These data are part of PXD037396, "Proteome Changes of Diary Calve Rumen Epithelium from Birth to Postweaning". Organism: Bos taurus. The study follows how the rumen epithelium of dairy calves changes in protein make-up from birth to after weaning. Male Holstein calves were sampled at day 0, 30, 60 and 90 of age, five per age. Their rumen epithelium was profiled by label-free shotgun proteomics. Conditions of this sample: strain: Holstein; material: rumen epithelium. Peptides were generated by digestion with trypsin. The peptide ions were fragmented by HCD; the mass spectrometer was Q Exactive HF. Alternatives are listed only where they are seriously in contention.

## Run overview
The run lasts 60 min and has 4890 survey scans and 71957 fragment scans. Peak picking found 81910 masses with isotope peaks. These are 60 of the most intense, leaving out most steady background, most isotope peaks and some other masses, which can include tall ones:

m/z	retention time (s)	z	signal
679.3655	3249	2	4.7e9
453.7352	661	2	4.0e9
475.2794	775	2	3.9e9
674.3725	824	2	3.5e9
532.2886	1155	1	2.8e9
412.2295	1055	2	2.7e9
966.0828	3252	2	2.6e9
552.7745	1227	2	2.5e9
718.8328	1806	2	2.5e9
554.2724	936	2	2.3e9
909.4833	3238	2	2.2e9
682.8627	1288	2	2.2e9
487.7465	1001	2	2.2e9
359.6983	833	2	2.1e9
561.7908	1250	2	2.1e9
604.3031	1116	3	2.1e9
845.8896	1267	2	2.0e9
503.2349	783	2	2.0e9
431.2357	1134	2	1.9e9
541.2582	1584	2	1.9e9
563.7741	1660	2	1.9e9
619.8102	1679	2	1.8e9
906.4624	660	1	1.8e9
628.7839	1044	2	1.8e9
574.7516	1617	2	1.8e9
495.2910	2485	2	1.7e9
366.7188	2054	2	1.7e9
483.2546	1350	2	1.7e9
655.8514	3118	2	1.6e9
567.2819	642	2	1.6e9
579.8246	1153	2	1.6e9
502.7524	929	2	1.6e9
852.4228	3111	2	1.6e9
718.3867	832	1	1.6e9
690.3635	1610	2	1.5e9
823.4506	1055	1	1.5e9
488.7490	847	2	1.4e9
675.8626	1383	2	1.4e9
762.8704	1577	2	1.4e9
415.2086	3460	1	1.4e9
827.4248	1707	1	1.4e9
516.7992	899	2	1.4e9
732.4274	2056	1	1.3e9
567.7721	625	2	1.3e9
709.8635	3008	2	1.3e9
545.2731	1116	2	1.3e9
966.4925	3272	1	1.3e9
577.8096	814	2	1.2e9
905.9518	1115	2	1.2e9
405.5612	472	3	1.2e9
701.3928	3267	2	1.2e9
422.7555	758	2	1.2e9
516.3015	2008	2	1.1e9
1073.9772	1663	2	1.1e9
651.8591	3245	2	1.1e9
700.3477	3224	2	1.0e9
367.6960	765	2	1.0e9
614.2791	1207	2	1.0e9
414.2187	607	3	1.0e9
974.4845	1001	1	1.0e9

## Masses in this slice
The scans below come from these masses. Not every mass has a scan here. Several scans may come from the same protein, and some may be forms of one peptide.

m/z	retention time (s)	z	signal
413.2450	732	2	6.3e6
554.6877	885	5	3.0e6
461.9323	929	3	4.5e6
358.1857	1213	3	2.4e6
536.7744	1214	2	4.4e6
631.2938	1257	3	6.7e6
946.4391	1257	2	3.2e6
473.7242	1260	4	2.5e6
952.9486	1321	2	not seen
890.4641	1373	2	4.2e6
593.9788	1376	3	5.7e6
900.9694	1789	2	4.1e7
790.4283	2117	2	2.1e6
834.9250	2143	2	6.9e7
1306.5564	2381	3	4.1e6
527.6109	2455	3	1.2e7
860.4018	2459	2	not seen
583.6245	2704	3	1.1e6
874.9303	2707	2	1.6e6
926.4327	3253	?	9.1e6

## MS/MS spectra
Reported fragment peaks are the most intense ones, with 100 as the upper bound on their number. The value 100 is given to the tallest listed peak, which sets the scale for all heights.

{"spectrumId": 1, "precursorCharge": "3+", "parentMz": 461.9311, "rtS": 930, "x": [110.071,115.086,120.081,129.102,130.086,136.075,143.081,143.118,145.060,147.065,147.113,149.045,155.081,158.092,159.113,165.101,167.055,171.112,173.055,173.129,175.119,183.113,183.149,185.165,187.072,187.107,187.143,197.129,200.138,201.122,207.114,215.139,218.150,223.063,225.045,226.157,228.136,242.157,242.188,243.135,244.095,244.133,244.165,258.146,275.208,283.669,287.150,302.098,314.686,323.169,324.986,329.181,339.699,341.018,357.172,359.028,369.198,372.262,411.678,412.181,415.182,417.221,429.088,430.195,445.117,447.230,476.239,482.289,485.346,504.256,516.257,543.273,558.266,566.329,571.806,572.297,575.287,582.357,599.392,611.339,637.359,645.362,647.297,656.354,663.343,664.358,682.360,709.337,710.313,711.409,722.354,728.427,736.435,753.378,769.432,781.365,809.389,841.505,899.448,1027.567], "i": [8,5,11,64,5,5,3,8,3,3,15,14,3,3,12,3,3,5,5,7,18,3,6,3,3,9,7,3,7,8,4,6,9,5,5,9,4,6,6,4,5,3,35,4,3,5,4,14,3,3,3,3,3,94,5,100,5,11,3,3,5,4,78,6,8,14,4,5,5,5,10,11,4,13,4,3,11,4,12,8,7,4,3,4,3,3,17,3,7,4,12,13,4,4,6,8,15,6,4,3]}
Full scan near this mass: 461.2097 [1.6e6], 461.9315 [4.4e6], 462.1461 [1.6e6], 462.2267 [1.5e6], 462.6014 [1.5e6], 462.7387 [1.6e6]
Hits: unidentified

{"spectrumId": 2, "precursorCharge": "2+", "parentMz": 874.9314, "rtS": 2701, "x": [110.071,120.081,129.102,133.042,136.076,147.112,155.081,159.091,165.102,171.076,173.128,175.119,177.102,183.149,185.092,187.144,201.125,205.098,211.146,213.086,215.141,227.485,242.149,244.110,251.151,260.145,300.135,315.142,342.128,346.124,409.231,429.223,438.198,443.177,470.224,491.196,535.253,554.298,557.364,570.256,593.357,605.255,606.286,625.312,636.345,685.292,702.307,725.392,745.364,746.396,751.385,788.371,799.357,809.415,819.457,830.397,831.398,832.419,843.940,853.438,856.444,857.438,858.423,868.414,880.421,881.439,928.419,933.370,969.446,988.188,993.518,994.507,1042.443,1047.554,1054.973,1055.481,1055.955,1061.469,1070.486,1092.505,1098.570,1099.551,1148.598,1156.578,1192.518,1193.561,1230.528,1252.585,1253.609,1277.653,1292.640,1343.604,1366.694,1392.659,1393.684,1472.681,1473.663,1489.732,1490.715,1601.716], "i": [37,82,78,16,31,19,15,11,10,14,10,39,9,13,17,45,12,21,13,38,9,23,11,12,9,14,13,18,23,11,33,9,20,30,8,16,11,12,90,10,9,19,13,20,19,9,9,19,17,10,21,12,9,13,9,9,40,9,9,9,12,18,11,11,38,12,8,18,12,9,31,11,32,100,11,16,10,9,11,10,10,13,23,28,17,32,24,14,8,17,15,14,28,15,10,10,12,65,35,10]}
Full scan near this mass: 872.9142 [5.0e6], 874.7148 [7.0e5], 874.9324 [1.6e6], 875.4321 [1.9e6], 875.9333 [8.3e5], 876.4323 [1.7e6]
Hits:
#1 MKPDETPMFDPSLLK, near certain
Protein: Glucosamine 6-phosphate N-acetyltransferase (GNPNAT1, Q08DV2)
Assigned peaks:
y9	1047.554
y5	557.364
F immonium	120.081
y1-H2O	129.102
y13	1489.732
PDET internal	443.177
PDE internal	342.128
y10	1148.598
y1	147.112
y11	1277.653
y13++	745.364
b10	1192.518
PMFD internal	491.196
y12	1392.659
b2	260.145
y14++	809.415
DET internal	346.124
y13-NH3	1472.681
b7	799.357
b6	702.307
b6-NH3	685.292
y7	819.457
KPDE internal	470.224

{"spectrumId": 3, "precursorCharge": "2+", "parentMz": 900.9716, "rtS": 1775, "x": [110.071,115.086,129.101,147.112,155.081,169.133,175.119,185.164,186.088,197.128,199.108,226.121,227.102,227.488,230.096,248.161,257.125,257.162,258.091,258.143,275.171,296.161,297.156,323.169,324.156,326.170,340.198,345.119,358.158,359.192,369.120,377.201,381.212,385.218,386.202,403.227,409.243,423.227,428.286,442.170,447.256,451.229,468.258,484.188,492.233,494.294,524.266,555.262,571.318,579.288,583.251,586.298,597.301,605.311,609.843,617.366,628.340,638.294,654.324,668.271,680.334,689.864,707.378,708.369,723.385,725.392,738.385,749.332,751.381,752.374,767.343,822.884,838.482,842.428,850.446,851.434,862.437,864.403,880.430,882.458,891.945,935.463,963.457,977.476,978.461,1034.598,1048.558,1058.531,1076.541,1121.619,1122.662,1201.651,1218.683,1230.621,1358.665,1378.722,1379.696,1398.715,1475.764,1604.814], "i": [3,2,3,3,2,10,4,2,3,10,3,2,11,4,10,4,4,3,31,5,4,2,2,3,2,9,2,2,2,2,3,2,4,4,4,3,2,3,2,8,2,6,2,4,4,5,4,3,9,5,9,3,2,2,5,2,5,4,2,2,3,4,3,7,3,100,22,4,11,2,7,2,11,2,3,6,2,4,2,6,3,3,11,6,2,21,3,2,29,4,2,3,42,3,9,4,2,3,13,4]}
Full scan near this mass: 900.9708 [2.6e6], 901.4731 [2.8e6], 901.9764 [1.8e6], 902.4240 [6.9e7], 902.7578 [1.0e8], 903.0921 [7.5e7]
Hits:
#1 VPEPC(cam)PSPVIPGPAQQK, near certain
Protein: Small proline-rich protein 3 (SPRR3, Q3ZBS5)
Assigned peaks:
y7	725.392
y12	1218.683
PC(cam) internal	258.091
b10	1076.541
y14++	738.385
y10	1034.598
y14	1475.764
y8	838.482
b9	963.457
PE internal	227.102
b2	197.128
a2	169.133
PC(cam)-CO internal	230.096
b5	583.251
b3	326.170
y5	571.318
b7	767.343
y7-NH3	708.369
y16++	851.434
PGPAQ internal	451.229
y12++	609.843
y6	628.340
y2-NH3	258.143
PGPAQQ internal	579.288
PSPVI internal	494.294
y13	1378.722
PC(cam)PSPV internal	638.294
y15	1604.814
y2	275.171
y11	1121.619
PEPC(cam) internal	484.188
b7-H2O	749.332
QQ internal	257.125
y13++	689.864
y3-NH3	386.202
y3-H2O	385.218
PSPV internal	381.212
b12	1230.621
PGPA internal	323.169
a5	555.262
y2-H2O	257.162
y3	403.227
y12-NH3	1201.651
b4	423.227
y1	147.112
a9	935.463
b14	1398.715
PE-CO internal	199.108
y1-H2O	129.101
y16-H2O++	842.428
PEPC(cam)PS internal	668.271
b10-H2O	1058.531
PG internal	155.081
PAQ internal	297.156
PEP internal	324.156

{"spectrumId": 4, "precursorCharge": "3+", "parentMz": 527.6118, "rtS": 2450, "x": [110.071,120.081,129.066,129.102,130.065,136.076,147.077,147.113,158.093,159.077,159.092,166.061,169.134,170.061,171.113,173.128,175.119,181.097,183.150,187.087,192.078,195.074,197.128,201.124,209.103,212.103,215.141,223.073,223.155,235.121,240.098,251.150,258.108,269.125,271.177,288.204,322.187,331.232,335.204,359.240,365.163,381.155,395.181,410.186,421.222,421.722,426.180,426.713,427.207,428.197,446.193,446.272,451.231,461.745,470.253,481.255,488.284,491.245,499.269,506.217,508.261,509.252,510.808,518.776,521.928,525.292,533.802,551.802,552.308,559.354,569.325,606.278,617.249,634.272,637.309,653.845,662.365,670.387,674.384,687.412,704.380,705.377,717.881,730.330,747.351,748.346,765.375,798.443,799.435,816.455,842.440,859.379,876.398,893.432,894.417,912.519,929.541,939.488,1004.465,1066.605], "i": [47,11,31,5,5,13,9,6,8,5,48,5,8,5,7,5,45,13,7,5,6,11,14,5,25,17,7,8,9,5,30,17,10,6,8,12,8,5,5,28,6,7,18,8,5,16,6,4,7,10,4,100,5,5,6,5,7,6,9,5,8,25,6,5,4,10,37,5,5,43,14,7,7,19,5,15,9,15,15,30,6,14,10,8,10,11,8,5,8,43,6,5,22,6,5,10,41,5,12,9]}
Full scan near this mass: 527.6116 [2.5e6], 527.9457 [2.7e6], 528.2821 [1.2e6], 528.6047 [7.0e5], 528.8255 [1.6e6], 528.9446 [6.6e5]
Hits:
#1 EQWAHLEQLSAIR, near certain
Protein: Spectrin beta chain (SPTBN1, A0A3Q1MXU7)
Assigned peaks:
y4	446.272
W immonium	159.092
H immonium	110.071
y1	175.119
y7	816.455
y5	559.354
y8	929.541
y9++	533.802
b2-H2O	240.098
y6	687.412
y3	359.240
AH internal	209.103
b7-H2O	876.398
b5-H2O	634.272
WAH internal	395.181
HL internal	251.150
y6-NH3	670.387
y11-NH3++	653.845
y10++	569.325
b8-H2O	1004.465
y2	288.204
b6-NH3	748.346
b6-H2O	747.351
b2	258.108
y12-NH3++	717.881
y8-NH3	912.519
y9-NH3++	525.292
y9	1066.605
HL-CO internal	223.155
y11++	662.365
y7-NH3	799.435
AHL internal	322.187
y2-NH3	271.177
y1-NH3	158.093
b6	765.375
b3-H2O	426.180
AHLE internal	451.231
LS-CO internal	173.128
SA internal	159.077
y7-H2O	798.443
y6-H2O++	335.204
LS internal	201.124
b7	894.417
p-NH3+++	521.928

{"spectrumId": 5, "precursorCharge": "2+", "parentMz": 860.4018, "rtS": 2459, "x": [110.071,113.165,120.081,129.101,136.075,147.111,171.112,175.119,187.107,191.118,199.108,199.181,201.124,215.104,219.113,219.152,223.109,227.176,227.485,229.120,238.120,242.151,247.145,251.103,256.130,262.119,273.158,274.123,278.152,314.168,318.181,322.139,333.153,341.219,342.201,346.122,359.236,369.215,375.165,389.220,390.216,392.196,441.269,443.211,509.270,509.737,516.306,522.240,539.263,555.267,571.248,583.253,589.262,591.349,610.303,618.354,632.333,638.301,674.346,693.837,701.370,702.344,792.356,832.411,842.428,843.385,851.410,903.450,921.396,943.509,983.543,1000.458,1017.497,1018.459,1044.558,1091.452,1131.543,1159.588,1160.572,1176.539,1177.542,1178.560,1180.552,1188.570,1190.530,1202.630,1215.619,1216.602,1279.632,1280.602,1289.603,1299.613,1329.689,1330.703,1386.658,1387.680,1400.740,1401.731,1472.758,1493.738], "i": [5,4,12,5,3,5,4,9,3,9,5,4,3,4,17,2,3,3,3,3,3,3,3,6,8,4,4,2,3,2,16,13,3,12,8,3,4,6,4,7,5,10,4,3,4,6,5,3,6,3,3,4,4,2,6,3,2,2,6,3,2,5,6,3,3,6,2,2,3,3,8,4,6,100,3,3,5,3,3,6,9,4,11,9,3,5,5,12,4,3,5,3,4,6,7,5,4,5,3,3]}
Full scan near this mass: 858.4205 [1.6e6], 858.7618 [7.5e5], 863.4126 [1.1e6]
Hits:
#1 ADFPTGIPEC(cam)GTDALR, near certain
Protein: Valine--tRNA ligase (VARS1, E1BLV6)
Assigned peaks:
y9	1018.459
F immonium	120.081
y1	175.119
y11	1188.570
PTG internal	256.130
y13	1386.658
y7	792.356
PTGI internal	369.215
a7	674.346
y9++	509.737
b7	702.344
y12	1289.603
y10	1131.543
y3	359.236
b6	589.262
y9-H2O	1000.458
b6-H2O	571.248
y13++	693.837
PTG-H2O internal	238.120
y8	921.396
p-H2O++	851.410
y6	632.333

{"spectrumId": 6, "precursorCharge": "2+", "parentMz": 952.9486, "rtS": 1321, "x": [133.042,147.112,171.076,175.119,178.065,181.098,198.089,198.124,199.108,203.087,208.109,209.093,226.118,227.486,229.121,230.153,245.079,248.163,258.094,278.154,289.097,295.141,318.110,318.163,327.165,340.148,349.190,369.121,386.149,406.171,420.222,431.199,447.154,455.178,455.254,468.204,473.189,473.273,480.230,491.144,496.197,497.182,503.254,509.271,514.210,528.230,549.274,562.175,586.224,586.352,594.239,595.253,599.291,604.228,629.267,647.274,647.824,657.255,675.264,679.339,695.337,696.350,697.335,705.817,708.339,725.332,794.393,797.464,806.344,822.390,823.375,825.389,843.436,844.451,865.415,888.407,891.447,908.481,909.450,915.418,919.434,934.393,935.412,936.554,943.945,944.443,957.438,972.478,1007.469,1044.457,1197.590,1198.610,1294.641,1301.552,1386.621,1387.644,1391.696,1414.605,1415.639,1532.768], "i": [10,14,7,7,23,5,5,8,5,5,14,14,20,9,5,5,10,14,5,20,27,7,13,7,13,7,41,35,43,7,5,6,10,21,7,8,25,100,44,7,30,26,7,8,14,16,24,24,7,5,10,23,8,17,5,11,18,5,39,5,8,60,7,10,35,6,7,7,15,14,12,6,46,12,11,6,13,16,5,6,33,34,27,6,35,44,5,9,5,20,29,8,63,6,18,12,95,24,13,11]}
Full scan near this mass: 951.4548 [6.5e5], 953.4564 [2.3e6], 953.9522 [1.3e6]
Hits:
#1 QPC(cam)QPPPQEPC(cam)IPQTK, near certain
Protein: Small proline-rich protein 3 (SPRR3, Q3ZBS5)
Assigned peaks:
y4	473.273
y12	1391.696
y11	1294.641
y12++	696.350
y7	843.436
p-NH3++	944.443
b3	386.149
b3-NH3	369.121
p-H2O++	943.945
b4-H2O	496.197
y10	1197.590
C(cam)Q internal	289.097
b4-NH3	497.182
b12-H2O	1414.605
b9-H2O	1044.457
b2	226.118
y11++	647.824
b2-H2O	208.109
b4	514.210
b2-NH3	209.093
y1	147.112
y2	248.163
PQT internal	327.165
b5-NH3	594.239
C(cam) immonium	133.042
y8	972.478
a2	198.124
y10++	599.291
y4-H2O	455.254
PC(cam)IPQT internal	697.335
b8-H2O	915.418
y5	586.352
QPPP internal	420.222
y2-H2O	230.153

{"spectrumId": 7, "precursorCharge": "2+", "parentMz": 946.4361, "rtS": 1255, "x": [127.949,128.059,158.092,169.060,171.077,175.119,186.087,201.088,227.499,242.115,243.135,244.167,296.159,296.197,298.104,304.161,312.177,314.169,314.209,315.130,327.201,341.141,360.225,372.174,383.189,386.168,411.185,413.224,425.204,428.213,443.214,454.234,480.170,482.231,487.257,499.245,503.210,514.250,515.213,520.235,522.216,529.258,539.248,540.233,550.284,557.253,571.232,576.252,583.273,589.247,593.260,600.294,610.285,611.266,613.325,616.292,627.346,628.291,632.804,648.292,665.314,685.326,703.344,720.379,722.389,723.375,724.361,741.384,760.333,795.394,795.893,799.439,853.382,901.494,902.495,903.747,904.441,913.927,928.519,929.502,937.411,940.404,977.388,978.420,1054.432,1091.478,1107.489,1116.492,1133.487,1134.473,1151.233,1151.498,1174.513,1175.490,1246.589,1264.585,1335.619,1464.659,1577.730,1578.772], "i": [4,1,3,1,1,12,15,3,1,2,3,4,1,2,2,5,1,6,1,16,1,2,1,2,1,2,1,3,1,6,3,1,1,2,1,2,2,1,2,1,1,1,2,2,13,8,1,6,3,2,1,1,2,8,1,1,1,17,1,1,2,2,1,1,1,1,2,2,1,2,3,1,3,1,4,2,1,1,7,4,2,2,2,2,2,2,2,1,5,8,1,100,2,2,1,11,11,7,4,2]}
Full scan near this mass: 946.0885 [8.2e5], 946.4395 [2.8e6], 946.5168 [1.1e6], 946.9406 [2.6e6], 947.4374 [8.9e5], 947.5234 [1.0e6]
Hits:
#1 NAELEAIPNSGMDHTHR, near certain
Protein: Choline transporter-like protein (SLC44A1, A0AAA9T4C9)
Assigned peaks:
y10	1151.498
b6	628.291
b3	315.130
b2	186.087
y4	550.284
y1	175.119
y11	1264.585
y12	1335.619
b6-NH3	611.266
y10-NH3	1134.473
b5	557.253
y13	1464.659
b4	428.213
AEL internal	314.169
y10++	576.252
y10-H2O	1133.487
y14	1577.730
y7	853.382
a2	158.092
EL internal	243.135
AE internal	201.088
AELE internal	443.214
y3	413.224
b6-H2O	610.285
y8	940.404
b5-H2O	539.248
b5-NH3	540.233
b7-NH3	724.361
b7	741.384
y5	665.314
y9	1054.432
ELE internal	372.174
b3-NH3	298.104
AEL-H2O internal	296.159
a5	529.258
y11++	632.804
y2	312.177
a6	600.294
b4-NH3	411.185
b2-NH3	169.060
b7-H2O	723.375
y11-H2O	1246.589
y5-NH3	648.292

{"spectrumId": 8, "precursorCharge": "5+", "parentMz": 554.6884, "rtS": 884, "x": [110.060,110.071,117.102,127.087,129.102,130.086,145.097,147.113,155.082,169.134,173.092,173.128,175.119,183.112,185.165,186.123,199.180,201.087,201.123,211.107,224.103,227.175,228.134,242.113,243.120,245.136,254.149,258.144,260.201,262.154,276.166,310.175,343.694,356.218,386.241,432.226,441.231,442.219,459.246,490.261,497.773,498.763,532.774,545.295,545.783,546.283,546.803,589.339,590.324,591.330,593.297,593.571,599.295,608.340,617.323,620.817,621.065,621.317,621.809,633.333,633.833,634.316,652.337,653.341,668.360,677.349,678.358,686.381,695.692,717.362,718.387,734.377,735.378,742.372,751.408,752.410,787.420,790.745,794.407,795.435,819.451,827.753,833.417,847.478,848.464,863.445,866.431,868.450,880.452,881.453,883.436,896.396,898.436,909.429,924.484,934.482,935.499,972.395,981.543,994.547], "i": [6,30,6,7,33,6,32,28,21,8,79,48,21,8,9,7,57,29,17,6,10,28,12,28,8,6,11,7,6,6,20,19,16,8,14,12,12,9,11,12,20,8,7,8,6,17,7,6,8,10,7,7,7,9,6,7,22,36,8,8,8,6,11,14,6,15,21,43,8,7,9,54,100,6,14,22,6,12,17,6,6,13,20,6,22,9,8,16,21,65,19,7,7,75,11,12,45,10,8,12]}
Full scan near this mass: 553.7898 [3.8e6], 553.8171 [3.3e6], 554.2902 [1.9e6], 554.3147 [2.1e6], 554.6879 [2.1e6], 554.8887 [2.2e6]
Hits:
#1 ATVQGTQHVFQHAVHQEGKPVTNQK, near certain
Protein: Bleomycin hydrolase (BLMH, A0AAA9S1Z8)
Assigned peaks:
b2	173.092
y6	686.381
y1-H2O	129.102
a2	145.097
H immonium	110.071
y1	147.113
b2-H2O	155.082
y22+++	833.417
b22+++	794.407
y6++	343.694
y21+++	790.745
y4	490.261
y16++	924.484
b3-H2O	254.149
y13++	718.387
y11++ isotope	633.833
y11++	633.333
y2-NH3	258.144
b11++	599.295
y1-NH3	130.086

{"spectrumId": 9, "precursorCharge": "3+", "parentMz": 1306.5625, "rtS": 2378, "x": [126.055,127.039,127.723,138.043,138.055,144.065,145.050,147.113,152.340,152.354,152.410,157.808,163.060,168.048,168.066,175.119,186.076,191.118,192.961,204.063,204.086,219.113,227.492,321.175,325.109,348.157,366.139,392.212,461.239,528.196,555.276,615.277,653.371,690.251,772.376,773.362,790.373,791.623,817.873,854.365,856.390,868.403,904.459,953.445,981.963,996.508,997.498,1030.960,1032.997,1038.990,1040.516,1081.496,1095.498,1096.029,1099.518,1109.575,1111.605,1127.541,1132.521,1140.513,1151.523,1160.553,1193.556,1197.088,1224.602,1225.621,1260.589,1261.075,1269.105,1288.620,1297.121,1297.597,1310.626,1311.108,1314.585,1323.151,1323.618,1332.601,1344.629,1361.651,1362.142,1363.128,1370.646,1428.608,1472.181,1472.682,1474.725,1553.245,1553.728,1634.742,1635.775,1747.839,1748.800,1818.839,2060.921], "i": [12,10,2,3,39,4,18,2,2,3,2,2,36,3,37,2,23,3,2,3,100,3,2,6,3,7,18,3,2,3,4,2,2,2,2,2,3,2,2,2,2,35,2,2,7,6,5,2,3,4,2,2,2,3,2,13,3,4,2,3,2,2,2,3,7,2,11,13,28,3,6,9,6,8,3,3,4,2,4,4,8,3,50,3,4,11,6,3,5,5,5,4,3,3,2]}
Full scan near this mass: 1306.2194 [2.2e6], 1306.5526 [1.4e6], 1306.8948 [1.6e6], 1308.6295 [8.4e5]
Hits:
#1 FAEIN(HexNAc2Hex6)GSALC(cam)SYDLKPSEYASSK picked at isotope +2, very likely
Protein: Choline transporter-like protein (SLC44A1, A0AAA9T4C9)
Assigned peaks:
ox HexNAc	204.086
y12-NH3	1370.646
ox HexNAc fragment	138.055
ox HexNAc-2H2O	168.066
y8	868.403
Y0++	1269.105
ox HexNAc-H2O	186.076
ox HexHexNAc	366.139
y10	1109.575
Y2++ isotope	1472.682
b3	348.157
y11	1224.602
y18++	981.963
y9	996.508
y13	1474.725
y3	321.175
y14	1634.742
y19++	1038.990
y5	555.276
y15	1747.839
ox HexNAc fragment	144.065
Y2++	1472.181
y4	392.212
b8	790.373
b16-H2O	1748.800
b13	1428.608
b2	219.113
y16	1818.839
a2	191.118
ox Hex2HexNAc	528.196
y14++	817.873
b4	461.239
y17++	953.445
b11-H2O	1132.521
b8-H2O	772.376
y21-NH3++	1151.523
y1	147.113
b6-NH3	615.277

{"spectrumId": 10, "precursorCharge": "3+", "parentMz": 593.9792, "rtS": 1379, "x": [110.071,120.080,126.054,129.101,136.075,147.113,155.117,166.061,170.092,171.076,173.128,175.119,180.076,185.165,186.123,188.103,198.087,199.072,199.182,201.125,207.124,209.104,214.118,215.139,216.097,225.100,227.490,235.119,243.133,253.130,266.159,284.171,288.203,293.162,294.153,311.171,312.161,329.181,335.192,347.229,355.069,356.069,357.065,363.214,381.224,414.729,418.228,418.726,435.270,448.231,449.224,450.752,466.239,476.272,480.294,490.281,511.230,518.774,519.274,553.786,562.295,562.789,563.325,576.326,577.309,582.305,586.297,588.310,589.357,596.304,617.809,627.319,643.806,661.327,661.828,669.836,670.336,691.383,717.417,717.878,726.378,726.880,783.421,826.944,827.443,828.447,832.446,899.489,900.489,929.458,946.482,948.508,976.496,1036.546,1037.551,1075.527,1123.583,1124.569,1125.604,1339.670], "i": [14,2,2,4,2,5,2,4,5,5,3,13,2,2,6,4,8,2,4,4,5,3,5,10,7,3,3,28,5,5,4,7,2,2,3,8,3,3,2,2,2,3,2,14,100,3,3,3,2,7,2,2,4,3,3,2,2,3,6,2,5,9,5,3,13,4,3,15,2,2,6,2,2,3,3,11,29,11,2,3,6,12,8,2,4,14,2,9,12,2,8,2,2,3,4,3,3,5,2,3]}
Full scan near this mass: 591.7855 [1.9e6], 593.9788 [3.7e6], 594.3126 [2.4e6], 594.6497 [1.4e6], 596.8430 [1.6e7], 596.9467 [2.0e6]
Hits:
#1 QSLLSQSHAHQQFLR, near certain
Protein: Spectrin beta chain (SPTBN1, A0A3Q1MXU7)
Assigned peaks:
p-NH3+++	588.310
y6	828.447
H immonium	110.071
y1	175.119
y11++	669.836
y5	691.383
y7	899.489
b3-H2O	311.171
b2-H2O	198.087
b2	216.097
y12++	726.378
y10-NH3++	617.809
y4	563.325
y9++	562.295
a2	188.103
y12-NH3++	717.878
y11-NH3++ isotope	661.828
y11-NH3++	661.327
y6++	414.729
y8	1036.546
b3	329.181
y9	1123.583
b3-NH3	312.161
y8++	518.774
b2-NH3	199.072
y2	288.203
y9-NH3++	553.786
y3	435.270
F immonium	120.080

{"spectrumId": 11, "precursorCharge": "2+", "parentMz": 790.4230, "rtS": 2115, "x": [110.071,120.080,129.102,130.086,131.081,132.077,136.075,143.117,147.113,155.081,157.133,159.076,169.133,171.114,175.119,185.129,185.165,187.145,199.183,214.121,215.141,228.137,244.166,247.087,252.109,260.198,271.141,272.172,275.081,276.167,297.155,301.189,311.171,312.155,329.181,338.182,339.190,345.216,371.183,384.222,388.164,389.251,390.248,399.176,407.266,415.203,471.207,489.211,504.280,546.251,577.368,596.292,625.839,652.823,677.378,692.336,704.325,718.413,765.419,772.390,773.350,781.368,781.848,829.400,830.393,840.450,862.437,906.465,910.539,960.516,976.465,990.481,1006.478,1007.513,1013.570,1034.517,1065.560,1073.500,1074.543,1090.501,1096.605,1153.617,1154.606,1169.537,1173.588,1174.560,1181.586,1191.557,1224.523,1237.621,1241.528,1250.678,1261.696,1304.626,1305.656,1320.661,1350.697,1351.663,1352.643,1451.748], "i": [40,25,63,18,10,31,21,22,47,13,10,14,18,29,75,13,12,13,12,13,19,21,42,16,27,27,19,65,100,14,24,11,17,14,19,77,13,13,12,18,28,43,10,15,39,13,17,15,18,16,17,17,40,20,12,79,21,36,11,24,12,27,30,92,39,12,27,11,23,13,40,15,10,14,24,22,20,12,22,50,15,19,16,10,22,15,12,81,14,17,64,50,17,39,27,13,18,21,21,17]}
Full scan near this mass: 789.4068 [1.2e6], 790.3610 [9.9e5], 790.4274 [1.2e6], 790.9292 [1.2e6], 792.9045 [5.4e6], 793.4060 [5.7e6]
Hits:
#1 KTLYNNQPVDFLK, very likely
Protein: Bleomycin hydrolase (BLMH, A0AAA9S1Z8)
Assigned peaks:
y1-H2O	129.102
y1	147.113
y3-H2O	389.251
y3	407.266
y6	718.413
y2	260.198
b7	862.437
F immonium	120.080
y9	1074.543
b10	1173.588
Y immonium	136.075
y11	1350.697
y1-NH3	130.086
y4-H2O	504.280
y10	1237.621
y12	1451.748
y8	960.516
b11	1320.661

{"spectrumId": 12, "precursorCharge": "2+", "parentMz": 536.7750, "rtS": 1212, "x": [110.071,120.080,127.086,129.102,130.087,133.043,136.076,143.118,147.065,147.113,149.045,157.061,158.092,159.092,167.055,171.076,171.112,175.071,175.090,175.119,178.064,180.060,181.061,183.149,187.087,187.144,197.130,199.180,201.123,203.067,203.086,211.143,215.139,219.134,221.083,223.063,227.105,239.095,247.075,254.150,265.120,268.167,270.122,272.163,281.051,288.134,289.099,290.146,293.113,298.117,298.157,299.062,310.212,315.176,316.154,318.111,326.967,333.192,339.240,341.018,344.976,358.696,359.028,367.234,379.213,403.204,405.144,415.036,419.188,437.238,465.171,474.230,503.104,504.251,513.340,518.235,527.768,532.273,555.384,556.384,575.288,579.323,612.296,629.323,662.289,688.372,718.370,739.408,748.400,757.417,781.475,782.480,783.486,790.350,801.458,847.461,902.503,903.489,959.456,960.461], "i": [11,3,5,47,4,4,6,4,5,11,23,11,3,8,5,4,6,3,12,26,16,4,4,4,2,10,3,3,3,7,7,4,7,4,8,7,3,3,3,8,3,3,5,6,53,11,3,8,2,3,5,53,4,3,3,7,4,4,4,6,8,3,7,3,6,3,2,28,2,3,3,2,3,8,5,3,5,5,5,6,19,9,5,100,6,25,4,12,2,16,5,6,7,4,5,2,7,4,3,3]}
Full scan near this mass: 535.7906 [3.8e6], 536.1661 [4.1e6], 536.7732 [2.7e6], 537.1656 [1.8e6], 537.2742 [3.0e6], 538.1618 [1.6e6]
Hits:
#1 EWKPLEDR, near certain
Protein: Choline transporter-like protein (SLC44A1, A0AAA9T4C9)
Assigned peaks:
y5	629.323
y1	175.119
y6	757.417
y6-H2O	739.408
a2	288.134
y2	290.146
W immonium	159.092
y6++	379.213
y4	532.273
y5-NH3	612.296
p-H2O++	527.768
KPL internal	339.240
b2-H2O	298.117
y1-NH3	158.092
y3	419.188

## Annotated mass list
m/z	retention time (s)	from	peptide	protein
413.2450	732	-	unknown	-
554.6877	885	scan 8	ATVQGTQHVFQHAVHQEGKPVTNQK	BLMH
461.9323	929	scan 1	unknown	-
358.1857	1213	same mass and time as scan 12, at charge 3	EWKPLEDR	SLC44A1
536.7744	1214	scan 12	EWKPLEDR	SLC44A1
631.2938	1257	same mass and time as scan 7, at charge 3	NAELEAIPNSGMDHTHR	SLC44A1
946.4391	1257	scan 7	NAELEAIPNSGMDHTHR	SLC44A1
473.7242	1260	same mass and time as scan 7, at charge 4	NAELEAIPNSGMDHTHR	SLC44A1
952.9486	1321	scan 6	QPC(cam)QPPPQEPC(cam)IPQTK	SPRR3
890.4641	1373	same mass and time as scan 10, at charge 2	QSLLSQSHAHQQFLR	SPTBN1
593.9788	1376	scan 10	QSLLSQSHAHQQFLR	SPTBN1
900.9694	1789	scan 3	VPEPC(cam)PSPVIPGPAQQK	SPRR3
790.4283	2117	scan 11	KTLYNNQPVDFLK	BLMH
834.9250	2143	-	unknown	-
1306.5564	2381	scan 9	FAEIN(HexNAc2Hex6)GSALC(cam)SYDLKPSEYASSK picked at isotope +2	SLC44A1
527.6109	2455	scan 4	EQWAHLEQLSAIR	SPTBN1
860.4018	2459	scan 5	ADFPTGIPEC(cam)GTDALR	VARS1
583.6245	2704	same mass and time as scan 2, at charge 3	MKPDETPMFDPSLLK	GNPNAT1
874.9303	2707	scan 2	MKPDETPMFDPSLLK	GNPNAT1
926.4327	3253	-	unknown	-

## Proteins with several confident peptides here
- Scans 3 and 6: 2 peptides of Small proline-rich protein 3 (SPRR3, Q3ZBS5). These scans cover residues 23-38 and 117-133 of its 137 residues.
- Scans 4 and 10: 2 peptides of Spectrin beta chain (SPTBN1, A0A3Q1MXU7). These scans cover residues 724-736 and 1162-1176 of its 2363 residues.
- Scans 7, 9 and 12: 3 peptides of Choline transporter-like protein (SLC44A1, A0AAA9T4C9). These scans cover residues 43-50, 99-115 and 157-179 of its 682 residues.
- Scans 8 and 11: 2 peptides of Bleomycin hydrolase (BLMH, A0AAA9S1Z8). These scans cover residues 57-81 and 310-322 of its 468 residues.